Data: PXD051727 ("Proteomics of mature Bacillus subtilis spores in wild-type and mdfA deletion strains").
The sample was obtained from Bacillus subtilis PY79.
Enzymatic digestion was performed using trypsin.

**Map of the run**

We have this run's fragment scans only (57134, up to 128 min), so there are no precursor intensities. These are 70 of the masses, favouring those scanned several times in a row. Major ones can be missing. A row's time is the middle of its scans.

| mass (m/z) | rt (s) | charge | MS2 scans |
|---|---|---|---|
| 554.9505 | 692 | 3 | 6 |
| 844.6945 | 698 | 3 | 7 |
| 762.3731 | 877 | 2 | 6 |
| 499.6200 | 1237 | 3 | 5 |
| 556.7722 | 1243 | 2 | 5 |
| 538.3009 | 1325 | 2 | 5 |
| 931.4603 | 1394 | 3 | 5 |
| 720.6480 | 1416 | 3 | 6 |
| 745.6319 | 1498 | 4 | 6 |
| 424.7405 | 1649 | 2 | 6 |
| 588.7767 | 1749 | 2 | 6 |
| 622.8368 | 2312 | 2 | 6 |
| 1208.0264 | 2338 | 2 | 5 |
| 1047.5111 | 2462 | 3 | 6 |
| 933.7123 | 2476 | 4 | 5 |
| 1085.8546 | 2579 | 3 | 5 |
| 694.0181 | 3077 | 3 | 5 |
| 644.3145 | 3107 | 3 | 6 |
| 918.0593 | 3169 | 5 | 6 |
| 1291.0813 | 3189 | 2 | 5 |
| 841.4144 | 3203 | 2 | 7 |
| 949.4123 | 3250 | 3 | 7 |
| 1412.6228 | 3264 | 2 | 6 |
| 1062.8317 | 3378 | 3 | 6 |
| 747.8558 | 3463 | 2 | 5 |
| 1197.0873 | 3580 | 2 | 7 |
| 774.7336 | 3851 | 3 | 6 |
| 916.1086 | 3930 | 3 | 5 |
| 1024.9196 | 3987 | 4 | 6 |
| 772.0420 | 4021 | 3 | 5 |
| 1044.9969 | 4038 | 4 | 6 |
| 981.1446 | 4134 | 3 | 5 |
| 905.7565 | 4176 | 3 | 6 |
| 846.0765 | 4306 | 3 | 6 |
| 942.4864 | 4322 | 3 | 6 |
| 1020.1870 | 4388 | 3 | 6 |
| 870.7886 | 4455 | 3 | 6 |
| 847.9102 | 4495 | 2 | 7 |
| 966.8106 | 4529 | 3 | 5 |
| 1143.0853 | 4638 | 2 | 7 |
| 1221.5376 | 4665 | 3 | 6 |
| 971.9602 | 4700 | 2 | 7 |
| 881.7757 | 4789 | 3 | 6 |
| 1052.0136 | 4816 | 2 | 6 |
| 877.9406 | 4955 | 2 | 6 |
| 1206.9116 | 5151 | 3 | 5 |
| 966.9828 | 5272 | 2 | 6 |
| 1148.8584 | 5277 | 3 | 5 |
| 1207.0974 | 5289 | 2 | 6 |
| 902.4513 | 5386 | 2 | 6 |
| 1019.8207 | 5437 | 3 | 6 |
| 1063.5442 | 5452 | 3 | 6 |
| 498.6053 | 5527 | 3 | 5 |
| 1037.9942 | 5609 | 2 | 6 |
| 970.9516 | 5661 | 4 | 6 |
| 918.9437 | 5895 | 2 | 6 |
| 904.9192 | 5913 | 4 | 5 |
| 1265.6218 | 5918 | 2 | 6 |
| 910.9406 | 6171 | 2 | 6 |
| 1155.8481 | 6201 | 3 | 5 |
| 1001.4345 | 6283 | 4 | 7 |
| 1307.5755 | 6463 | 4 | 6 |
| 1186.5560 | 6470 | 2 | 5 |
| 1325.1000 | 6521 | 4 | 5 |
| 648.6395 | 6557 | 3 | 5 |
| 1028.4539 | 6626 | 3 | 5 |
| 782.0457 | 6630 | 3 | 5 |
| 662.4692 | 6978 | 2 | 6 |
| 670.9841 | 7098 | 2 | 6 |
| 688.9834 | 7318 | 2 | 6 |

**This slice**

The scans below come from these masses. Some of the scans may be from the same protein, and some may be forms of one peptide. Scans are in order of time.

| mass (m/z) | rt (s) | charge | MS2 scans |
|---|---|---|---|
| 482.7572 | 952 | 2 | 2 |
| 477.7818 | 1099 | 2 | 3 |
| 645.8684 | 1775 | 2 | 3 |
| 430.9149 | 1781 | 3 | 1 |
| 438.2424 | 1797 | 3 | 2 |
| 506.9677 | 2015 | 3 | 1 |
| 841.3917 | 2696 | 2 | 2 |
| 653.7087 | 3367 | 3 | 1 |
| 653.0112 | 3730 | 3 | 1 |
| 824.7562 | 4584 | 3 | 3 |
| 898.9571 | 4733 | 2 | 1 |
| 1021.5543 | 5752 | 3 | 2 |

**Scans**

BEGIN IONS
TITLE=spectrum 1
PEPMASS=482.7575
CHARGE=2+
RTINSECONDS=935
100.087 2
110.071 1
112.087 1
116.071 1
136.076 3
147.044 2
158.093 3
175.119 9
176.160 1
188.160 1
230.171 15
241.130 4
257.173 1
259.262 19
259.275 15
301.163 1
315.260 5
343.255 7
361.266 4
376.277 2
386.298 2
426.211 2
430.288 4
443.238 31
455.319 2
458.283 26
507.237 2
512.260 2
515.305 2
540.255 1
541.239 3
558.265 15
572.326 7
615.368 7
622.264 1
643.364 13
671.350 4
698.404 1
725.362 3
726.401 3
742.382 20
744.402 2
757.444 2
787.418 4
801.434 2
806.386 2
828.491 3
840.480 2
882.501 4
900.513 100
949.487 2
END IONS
Labelled peaks: 443.238 is y5-CH4SO, 458.283 is b2, 230.171 is intact tag, 558.265 is y6-CH4SO, 643.364 is b5, 175.119 is y1, 615.368 is a5, 572.326 is b4, 343.255 is b1, 315.260 is a1, 430.288 is a2, 158.093 is y1-NH3, 726.401 is b6-CH4SO, 507.237 is y5, 515.305 is b3, 112.087 is imm. R-NH3, 622.264 is y6
Leading candidate: (tmt)-LN(deam)GGAM(ox)R
How sure: 99%

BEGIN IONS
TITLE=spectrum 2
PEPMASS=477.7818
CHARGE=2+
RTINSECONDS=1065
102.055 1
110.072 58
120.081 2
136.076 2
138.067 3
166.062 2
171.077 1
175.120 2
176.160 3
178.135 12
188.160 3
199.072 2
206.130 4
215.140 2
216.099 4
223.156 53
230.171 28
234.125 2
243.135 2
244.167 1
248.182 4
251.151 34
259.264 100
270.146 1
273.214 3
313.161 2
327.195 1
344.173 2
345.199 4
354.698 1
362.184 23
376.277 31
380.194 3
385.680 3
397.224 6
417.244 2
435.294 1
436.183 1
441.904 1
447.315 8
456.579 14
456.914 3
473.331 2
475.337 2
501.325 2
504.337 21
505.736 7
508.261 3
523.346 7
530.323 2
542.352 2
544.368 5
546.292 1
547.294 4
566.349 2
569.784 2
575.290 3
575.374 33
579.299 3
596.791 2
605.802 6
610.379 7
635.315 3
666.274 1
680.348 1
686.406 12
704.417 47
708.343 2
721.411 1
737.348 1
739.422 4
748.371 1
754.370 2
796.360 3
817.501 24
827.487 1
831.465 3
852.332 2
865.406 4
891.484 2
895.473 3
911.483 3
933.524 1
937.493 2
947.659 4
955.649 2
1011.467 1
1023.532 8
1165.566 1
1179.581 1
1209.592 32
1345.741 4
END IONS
Labelled peaks: 110.072 is imm. H, 223.156 is a2, 704.417 is y5, 251.151 is b2, 575.374 is y4, 376.277 is y1, 230.171 is intact tag, 817.501 is y6, 362.184 is b3-H2O, 504.337 is y3, 686.406 is y5-H2O, 447.315 is y2, 380.194 is b3, 215.140 is internal LE-CO, 243.135 is internal LE, 102.055 is imm. E
Leading candidate: HLEAGAK(tmt)
How sure: 65%
Could also be: HIEAGAK(tmt) 35%
The sequence fits with Ile and with Leu.

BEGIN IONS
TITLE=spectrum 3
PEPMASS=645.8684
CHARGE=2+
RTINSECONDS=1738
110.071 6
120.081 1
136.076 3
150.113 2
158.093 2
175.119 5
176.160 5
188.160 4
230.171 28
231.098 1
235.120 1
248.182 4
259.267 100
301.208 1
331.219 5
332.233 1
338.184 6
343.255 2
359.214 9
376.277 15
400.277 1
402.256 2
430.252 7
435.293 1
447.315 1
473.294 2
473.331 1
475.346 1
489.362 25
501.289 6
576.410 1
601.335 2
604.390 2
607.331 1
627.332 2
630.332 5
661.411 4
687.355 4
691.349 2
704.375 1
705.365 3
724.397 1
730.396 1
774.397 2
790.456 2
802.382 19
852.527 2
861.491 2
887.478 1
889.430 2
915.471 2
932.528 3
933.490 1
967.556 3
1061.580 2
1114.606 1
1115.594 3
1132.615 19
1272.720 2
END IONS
Labelled peaks: 230.171 is intact tag, 489.362 is y2, 802.382 is b6, 376.277 is y1, 359.214 is b1, 430.252 is b2, 501.289 is b3, 630.332 is b4, 331.219 is a1, 687.355 is b5, 661.411 is y4, 932.528 is y7, 915.471 is b7, 604.390 is y3, 402.256 is a2, 790.456 is y5, 861.491 is y6, 473.294 is a3
Leading candidate: (tmt)-EAAEGDLK(tmt)
How sure: 99%

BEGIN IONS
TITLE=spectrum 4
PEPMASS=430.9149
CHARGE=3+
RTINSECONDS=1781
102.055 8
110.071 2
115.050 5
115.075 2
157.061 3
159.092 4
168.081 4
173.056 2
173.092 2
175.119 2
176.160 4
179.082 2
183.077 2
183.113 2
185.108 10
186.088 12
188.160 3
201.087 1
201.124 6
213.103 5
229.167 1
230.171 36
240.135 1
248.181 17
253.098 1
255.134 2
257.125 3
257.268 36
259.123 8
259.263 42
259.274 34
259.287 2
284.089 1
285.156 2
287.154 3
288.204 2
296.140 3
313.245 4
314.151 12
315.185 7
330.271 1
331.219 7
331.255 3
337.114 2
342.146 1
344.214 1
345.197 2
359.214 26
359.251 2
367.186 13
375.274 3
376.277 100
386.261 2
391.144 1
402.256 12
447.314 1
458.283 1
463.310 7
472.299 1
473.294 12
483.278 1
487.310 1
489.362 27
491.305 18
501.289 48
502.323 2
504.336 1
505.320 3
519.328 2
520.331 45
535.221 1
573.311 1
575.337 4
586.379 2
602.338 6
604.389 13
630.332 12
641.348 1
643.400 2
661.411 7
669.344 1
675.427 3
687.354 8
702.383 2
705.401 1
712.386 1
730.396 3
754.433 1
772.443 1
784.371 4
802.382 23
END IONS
Same neutral mass as scan 3, in a different charge state. The peaks in common include that scan's b3, b4, b5, b6, y1, y2, y3 and y4.
Labelled peaks: 376.277 is y1, 501.289 is b3, 230.171 is intact tag, 489.362 is y2, 359.214 is b1, 802.382 is b6, 604.389 is y3, 630.332 is b4, 473.294 is a3, 402.256 is a2, 687.354 is b5, 102.055 is imm. E, 331.219 is a1, 661.411 is y4, 602.338 is a4, 784.371 is b6-H2O, 183.077 is internal AE-H2O, 643.400 is y4-H2O, 359.251 is y1-NH3, 173.092 is internal AE-CO, 586.379 is y3-H2O, 173.056 is internal GD, 772.443 is y5-H2O, 201.087 is internal AE, 669.344 is b5-H2O, 483.278 is b3-H2O
Leading candidate: (tmt)-EAAEGDLK(tmt)
How sure: 99%

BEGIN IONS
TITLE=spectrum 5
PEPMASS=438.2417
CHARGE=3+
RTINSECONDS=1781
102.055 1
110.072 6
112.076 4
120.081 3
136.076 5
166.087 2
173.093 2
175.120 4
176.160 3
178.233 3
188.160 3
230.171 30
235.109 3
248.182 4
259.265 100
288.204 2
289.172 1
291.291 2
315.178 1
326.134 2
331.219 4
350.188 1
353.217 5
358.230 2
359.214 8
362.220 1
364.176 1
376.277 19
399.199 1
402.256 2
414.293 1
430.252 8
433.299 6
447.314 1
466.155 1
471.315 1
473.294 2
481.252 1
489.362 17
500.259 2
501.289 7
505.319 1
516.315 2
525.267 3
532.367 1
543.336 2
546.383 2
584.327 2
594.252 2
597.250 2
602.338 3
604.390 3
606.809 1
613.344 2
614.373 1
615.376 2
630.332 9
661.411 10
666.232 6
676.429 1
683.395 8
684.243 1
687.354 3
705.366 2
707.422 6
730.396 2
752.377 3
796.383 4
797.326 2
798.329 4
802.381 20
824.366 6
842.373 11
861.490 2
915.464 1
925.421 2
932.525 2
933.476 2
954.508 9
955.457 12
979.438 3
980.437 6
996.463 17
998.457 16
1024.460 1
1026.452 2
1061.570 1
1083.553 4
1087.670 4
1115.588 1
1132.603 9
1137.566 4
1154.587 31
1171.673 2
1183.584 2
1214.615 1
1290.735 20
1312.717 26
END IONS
Compared with scan 4, the neutral mass is about 21.98 Da heavier. Shared peaks include that scan's b1, b3, b4, b5, y1 and y2. Shifted by that mass: that scan's b6 to 824.366, y4 to 683.395.
Labelled peaks: 230.171 is intact tag, 1312.717 is precursor, 376.277 is y1, 489.362 is y2, 630.332 is b4, 954.508 is y7, 359.214 is b1, 430.252 is b2, 683.395 is y4, 501.289 is b3, 824.366 is b6, 331.219 is a1, 602.338 is a4, 687.354 is b5, 473.294 is a3, 402.256 is a2, 102.055 is imm. E
Leading candidate: (tmt)-EAAEGDLK(tmt) plus a sodium ion in place of a proton (+21.982 Da), site not determined
How sure: 90%

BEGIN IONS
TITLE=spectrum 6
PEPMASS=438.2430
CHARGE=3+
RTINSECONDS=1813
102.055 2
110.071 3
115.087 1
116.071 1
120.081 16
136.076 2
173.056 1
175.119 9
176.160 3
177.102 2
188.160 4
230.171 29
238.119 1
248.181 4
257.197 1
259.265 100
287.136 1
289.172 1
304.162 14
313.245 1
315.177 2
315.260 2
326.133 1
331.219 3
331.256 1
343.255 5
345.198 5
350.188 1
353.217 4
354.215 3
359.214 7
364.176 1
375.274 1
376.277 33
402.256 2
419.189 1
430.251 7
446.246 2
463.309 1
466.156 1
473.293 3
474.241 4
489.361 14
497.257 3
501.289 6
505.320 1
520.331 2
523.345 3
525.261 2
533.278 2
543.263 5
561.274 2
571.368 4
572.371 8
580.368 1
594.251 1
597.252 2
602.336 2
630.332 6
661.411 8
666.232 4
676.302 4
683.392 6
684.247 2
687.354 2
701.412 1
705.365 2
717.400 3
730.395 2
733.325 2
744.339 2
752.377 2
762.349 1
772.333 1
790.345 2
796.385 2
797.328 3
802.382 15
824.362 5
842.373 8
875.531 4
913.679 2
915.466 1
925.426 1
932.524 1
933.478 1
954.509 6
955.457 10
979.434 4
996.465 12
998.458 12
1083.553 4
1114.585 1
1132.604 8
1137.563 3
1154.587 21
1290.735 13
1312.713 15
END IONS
The same precursor as scan 5. Recurring here: that scan's b3, b4, b5, b6, y1, y2, y4 and y7.
Labelled peaks: 376.277 is y1, 230.171 is intact tag, 1312.713 is precursor, 489.361 is y2, 359.214 is b1, 430.251 is b2, 683.392 is y4, 954.509 is y7, 501.289 is b3, 630.332 is b4, 824.362 is b6, 331.219 is a1, 473.293 is a3, 602.336 is a4, 102.055 is imm. E, 402.256 is a2, 687.354 is b5
Leading candidate: (tmt)-EAAEGDLK(tmt) and a sodium ion in place of a proton (+21.982 Da), position not fixed by the fragments
How sure: 90%

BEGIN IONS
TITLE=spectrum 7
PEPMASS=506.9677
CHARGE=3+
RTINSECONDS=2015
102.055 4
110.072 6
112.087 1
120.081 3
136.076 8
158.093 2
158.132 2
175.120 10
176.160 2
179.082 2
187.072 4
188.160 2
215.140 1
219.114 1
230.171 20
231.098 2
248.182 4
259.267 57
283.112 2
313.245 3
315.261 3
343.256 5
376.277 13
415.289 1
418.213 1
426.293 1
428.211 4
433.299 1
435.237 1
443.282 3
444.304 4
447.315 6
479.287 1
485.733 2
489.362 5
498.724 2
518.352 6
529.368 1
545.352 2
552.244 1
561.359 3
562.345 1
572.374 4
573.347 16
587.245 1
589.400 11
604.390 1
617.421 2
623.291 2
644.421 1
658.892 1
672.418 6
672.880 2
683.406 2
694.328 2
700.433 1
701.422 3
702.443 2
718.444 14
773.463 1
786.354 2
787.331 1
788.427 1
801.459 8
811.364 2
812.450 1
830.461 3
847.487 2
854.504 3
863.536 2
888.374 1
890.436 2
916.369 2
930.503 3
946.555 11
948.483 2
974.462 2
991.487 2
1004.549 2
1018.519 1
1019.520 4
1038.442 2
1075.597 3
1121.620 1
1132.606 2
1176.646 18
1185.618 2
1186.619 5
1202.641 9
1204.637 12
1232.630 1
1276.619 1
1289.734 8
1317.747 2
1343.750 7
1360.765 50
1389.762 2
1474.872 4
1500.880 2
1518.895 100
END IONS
Labelled peaks: 1518.895 is precursor, 230.171 is intact tag, 1176.646 is y8, 573.347 is b3, 718.444 is y4, 589.400 is y3, 946.555 is y6, 175.120 is y1, 801.459 is b5, 672.418 is b4, 343.256 is b1, 102.055 is imm. E, 572.374 is y3-NH3, 444.304 is b2, 1075.597 is y7, 930.503 is b6, 315.261 is a1, 701.422 is y4-NH3, 830.461 is y5-NH3, 545.352 is a3, 847.487 is y5, 158.093 is y1-NH3, 700.433 is y4-H2O, 112.087 is imm. R-NH3, 644.421 is a4, 426.293 is b2-H2O, 773.463 is a5
Leading candidate: (tmt)-ITEVEEGK(tmt)R
How sure: 99%

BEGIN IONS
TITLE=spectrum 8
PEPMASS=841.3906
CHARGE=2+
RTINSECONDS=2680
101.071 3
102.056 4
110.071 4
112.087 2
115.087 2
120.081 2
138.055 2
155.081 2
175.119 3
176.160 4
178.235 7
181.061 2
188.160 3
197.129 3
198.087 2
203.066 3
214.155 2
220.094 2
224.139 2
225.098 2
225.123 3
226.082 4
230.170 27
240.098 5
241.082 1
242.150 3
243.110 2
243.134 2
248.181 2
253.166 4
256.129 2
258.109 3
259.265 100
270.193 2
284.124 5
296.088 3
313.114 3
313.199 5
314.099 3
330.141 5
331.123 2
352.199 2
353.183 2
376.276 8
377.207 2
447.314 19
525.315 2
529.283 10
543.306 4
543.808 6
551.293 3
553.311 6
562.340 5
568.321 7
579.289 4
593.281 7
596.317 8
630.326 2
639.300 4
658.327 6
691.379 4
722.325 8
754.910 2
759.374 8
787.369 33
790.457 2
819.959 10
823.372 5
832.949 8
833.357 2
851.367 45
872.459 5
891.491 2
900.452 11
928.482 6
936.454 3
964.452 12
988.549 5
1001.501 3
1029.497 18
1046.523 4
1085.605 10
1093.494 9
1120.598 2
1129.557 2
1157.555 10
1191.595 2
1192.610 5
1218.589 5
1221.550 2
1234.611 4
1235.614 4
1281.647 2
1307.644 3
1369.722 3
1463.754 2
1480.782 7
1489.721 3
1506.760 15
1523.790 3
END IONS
Labelled peaks: 851.367 is b5, 787.369 is b5-CH4SO, 230.170 is intact tag, 1029.497 is b7-CH4SO, 964.452 is b6, 900.452 is b6-CH4SO, 1157.555 is b8-CH4SO, 529.283 is b3-CH4SO, 1093.494 is b7, 722.325 is b4, 593.281 is b3, 658.327 is b4-CH4SO, 823.372 is a5, 330.141 is y3-H2O, 102.056 is imm. E, 101.071 is imm. Q, 203.066 is y2-NH3, 936.454 is a6, 1221.550 is b8, 331.123 is y3-NH3, 220.094 is y2, 833.357 is b5-H2O, 377.207 is b1
Leading candidate: (tmt)-M(ox)TDEEIEQLQNS
How sure: 99%

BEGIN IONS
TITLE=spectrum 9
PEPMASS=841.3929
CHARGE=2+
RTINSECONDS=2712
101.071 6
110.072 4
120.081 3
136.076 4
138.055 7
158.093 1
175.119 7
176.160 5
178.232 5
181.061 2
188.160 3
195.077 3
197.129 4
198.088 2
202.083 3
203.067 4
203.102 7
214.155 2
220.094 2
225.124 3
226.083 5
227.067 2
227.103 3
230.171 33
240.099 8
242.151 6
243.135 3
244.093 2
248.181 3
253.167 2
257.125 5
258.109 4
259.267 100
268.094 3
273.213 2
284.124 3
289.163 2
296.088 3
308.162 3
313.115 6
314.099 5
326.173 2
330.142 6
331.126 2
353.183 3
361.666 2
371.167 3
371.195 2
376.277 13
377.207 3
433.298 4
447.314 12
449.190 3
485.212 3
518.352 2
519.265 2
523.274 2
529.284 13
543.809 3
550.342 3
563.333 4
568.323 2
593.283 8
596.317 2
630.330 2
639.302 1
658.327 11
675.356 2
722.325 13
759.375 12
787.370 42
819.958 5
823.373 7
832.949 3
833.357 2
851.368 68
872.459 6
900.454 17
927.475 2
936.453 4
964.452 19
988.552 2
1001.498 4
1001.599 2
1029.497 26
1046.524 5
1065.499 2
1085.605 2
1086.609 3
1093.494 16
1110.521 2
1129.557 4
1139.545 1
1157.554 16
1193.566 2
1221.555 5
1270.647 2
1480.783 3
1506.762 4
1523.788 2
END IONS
The same precursor as scan 8. Recurring here: scan 8's b1, b3, b4, b5, b6, b7, b8 and y2.
Labelled peaks: 851.368 is b5, 787.370 is b5-CH4SO, 230.171 is intact tag, 1029.497 is b7-CH4SO, 964.452 is b6, 900.454 is b6-CH4SO, 1093.494 is b7, 1157.554 is b8-CH4SO, 529.284 is b3-CH4SO, 722.325 is b4, 658.327 is b4-CH4SO, 593.283 is b3, 823.373 is a5, 330.142 is y3-H2O, 101.071 is imm. Q, 1221.555 is b8, 203.067 is y2-NH3, 936.453 is a6, 202.083 is y2-H2O, 377.207 is b1, 353.183 is internal IEQ-H2O, 220.094 is y2, 331.126 is y3-NH3, 1065.499 is a7, 1270.647 is b9-CH4SO, 371.195 is internal IEQ, 1193.566 is a8, 833.357 is b5-H2O
Leading candidate: (tmt)-M(ox)TDEEIEQLQNS
How sure: 99%

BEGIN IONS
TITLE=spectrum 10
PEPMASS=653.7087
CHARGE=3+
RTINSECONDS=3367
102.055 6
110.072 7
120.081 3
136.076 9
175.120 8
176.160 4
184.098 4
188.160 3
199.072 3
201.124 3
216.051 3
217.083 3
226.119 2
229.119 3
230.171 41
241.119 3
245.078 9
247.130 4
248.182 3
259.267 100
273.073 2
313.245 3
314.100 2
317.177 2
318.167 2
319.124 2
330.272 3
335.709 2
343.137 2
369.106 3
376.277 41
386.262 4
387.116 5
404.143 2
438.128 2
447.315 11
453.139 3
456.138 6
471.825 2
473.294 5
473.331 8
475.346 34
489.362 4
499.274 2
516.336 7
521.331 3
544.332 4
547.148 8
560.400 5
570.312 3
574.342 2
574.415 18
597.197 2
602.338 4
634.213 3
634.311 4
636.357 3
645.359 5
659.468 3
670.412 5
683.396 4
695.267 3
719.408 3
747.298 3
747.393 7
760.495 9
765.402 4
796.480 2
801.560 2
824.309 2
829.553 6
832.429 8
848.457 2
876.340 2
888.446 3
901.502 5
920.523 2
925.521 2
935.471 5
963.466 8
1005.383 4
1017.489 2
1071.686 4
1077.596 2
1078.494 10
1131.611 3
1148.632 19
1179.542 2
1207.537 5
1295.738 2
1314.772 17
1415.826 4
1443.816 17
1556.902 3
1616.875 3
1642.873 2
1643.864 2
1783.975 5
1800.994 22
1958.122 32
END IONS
Labelled peaks: 230.171 is intact tag, 1314.772 is b7, 1443.816 is b8, 175.120 is y1, 829.553 is b3, 102.055 is imm. E, 645.359 is y5, 1071.686 is b5, 1415.826 is a8, 1616.875 is y11, 1556.902 is b9, 888.446 is y7, 1017.489 is y8, 801.560 is a3, 471.825 is b4++
Leading candidate: (tmt)-LK(tmt)ELEQN(deam)EIVER
How sure: 65%

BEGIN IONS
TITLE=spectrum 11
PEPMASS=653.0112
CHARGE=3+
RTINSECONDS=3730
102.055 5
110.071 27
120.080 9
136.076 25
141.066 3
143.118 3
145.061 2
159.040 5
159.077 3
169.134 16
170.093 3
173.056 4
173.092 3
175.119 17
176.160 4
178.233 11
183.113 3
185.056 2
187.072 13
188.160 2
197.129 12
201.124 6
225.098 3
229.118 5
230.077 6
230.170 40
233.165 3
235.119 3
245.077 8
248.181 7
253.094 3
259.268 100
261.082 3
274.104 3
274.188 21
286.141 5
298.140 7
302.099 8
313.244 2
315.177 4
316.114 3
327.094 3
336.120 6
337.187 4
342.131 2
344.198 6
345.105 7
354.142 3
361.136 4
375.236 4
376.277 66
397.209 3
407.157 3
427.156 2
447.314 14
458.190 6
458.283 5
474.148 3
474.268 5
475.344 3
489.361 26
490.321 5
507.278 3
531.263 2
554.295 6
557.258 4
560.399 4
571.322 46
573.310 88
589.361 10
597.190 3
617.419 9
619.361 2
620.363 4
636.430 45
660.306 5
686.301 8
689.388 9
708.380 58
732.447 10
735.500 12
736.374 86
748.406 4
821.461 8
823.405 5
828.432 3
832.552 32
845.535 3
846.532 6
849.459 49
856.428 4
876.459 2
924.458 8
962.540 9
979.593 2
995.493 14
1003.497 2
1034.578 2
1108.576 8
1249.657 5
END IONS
Labelled peaks: 573.310 is b3, 736.374 is b4, 708.380 is y6, 849.459 is b5, 571.322 is y5, 230.170 is intact tag, 110.071 is imm. H, 136.076 is imm. Y, 274.188 is y2, 175.119 is y1, 995.493 is y9, 962.540 is b6, 1108.576 is y10, 821.461 is a5, 924.458 is y8, 298.140 is internal PAE, 554.295 is y5-NH3, 201.124 is internal LD-CO, 102.055 is imm. E, 458.283 is b2, 823.405 is y7, 474.268 is y4, 1249.657 is b9, 229.118 is internal LD, 397.209 is internal PAEV, 173.092 is internal AT, 225.098 is internal DH-CO, 354.142 is internal TDH, 235.119 is internal HP, 253.094 is internal DH
Leading candidate: (tmt)-DLDYIIATDHPAEVR
How sure: 99%

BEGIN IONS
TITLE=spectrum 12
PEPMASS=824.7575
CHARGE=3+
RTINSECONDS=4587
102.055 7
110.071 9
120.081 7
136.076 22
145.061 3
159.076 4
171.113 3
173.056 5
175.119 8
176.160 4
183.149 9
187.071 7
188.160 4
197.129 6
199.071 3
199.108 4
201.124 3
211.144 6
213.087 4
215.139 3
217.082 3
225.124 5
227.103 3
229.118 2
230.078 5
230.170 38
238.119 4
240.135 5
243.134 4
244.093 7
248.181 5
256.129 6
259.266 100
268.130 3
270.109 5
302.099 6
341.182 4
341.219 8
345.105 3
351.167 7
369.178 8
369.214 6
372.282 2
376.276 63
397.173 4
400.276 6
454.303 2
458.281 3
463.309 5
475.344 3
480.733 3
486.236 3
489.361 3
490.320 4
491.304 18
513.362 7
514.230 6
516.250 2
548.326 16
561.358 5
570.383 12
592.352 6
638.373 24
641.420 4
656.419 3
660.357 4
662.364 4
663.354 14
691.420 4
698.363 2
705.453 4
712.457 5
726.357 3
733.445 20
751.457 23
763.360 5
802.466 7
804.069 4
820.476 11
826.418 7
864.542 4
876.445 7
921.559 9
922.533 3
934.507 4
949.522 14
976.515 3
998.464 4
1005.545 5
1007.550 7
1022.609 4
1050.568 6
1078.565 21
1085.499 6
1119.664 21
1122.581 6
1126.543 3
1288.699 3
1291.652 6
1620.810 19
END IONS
Labelled peaks: 376.276 is y1, 230.170 is intact tag, 136.076 is imm. Y, 1078.565 is b8, 733.445 is b5, 491.304 is y2, 548.326 is y3, 663.354 is y4, 949.522 is b7, 570.383 is b4, 820.476 is b6, 513.362 is b3, 802.466 is b6-H2O, 826.418 is y5, 102.055 is imm. E, 1050.568 is a8, 1085.499 is y8, 400.276 is b2, 705.453 is a5, 998.464 is y7, 1288.699 is b10, 372.282 is a2
Leading candidate: (tmt)-GILGYSEEPLVSGDYN(deam)GN(deam)K(tmt)
How sure: 99%

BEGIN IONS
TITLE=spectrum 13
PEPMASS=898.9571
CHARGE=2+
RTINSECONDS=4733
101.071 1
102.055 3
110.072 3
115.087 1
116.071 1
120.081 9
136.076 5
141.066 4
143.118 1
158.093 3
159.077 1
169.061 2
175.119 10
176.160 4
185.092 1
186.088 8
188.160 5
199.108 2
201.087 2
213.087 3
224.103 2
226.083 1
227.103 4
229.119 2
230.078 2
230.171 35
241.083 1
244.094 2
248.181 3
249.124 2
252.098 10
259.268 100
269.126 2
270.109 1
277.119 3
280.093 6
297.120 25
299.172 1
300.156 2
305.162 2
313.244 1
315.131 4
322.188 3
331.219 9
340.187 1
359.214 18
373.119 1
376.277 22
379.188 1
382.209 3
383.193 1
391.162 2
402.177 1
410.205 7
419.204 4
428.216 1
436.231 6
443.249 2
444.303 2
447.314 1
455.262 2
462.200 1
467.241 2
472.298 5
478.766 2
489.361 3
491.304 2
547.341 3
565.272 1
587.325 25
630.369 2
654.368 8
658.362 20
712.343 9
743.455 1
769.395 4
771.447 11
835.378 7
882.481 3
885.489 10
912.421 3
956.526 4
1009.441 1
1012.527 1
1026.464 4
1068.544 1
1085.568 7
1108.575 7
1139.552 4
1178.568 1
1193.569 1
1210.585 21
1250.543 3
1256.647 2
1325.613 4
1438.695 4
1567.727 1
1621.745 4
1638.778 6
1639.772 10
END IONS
Labelled peaks: 230.171 is intact tag, 297.120 is internal NAE-H2O, 587.325 is b3, 1210.585 is y10, 658.362 is b4, 359.214 is b1, 771.447 is b5, 175.119 is y1, 885.489 is b6, 120.081 is imm. F, 331.219 is a1, 712.343 is y5, 1085.568 is b8, 436.231 is y3, 472.298 is b2, 1026.464 is y8, 956.526 is b7, 315.131 is internal NAE, 1325.613 is y11, 1438.695 is y12, 419.204 is y3-NH3, 1139.552 is y9, 158.093 is y1-NH3, 912.421 is y7, 322.188 is y2, 102.055 is imm. E, 444.303 is a2, 305.162 is y2-NH3, 300.156 is internal IDA, 391.162 is internal FEN, 630.369 is a4, 565.272 is y4, 1009.441 is y8-NH3, 743.455 is a5, 299.172 is internal ALN, 428.216 is internal LNAE, 1068.544 is b8-NH3, 462.200 is internal NAEF, 1193.569 is y10-NH3
Leading candidate: (tmt)-EIDALNAEFENFR
How sure: 99%

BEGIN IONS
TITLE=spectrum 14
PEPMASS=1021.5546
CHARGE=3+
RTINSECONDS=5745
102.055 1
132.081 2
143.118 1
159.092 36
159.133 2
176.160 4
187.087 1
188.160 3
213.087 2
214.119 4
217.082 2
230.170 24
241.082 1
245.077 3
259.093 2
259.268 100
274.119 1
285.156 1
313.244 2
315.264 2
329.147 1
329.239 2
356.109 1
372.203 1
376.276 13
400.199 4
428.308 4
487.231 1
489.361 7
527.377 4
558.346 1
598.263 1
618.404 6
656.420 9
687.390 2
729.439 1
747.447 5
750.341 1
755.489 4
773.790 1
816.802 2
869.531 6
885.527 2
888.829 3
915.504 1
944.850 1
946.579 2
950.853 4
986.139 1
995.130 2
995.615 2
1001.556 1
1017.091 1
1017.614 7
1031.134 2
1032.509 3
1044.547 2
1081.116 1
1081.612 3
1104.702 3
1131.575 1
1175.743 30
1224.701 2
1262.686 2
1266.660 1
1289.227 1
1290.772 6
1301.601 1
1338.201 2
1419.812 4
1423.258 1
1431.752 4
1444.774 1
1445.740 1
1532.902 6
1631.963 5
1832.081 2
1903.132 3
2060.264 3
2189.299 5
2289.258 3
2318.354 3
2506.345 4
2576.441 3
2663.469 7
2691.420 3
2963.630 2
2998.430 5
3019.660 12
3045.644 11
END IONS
Labelled peaks: no assignments
Leading candidate: no confident match

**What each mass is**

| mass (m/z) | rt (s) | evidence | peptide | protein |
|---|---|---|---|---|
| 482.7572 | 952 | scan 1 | (tmt)-LN(deam)GGAM(ox)R | gapA |
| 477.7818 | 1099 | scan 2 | HLEAGAK(tmt) (I or L uncertain) | gapA (or a close relative) |
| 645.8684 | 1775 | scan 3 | (tmt)-EAAEGDLK(tmt) | gapA |
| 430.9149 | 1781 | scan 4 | (tmt)-EAAEGDLK(tmt) | gapA |
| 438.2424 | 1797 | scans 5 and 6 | (tmt)-EAAEGDLK(tmt) + a sodium ion in place of a proton (+21.982 Da) (site open) | gapA |
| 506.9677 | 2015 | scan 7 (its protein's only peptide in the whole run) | (tmt)-ITEVEEGK(tmt)R | fabZ (rests on one peptide) |
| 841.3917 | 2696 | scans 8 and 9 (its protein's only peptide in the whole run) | (tmt)-M(ox)TDEEIEQLQNS | murAB (rests on one peptide) |
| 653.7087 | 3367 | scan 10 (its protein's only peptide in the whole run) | (tmt)-LK(tmt)ELEQN(deam)EIVER (uncertain) | yodB, if the peptide is right (rests on one peptide) |
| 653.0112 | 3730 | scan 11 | (tmt)-DLDYIIATDHPAEVR | polX |
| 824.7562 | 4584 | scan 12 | (tmt)-GILGYSEEPLVSGDYN(deam)GN(deam)K(tmt) | gapA |
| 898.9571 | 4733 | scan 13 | (tmt)-EIDALNAEFENFR | polX |
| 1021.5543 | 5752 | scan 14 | unknown | - |

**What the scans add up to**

- Scans 1, 2, 3, 4, 5, 6 and 12: 4 peptides of Glyceraldehyde-3-phosphate dehydrogenase 1 (gapA, P09124). These scans cover residues 109-115, 227-233 and 263-289 of its 335 residues. 1 of the peptides could also come from a close relative.
- Scans 11 and 13: 2 peptides of DNA polymerase/3'-5' exonuclease PolX (polX, P94544). These scans cover residues 193-207 and 392-404 of its 570 residues.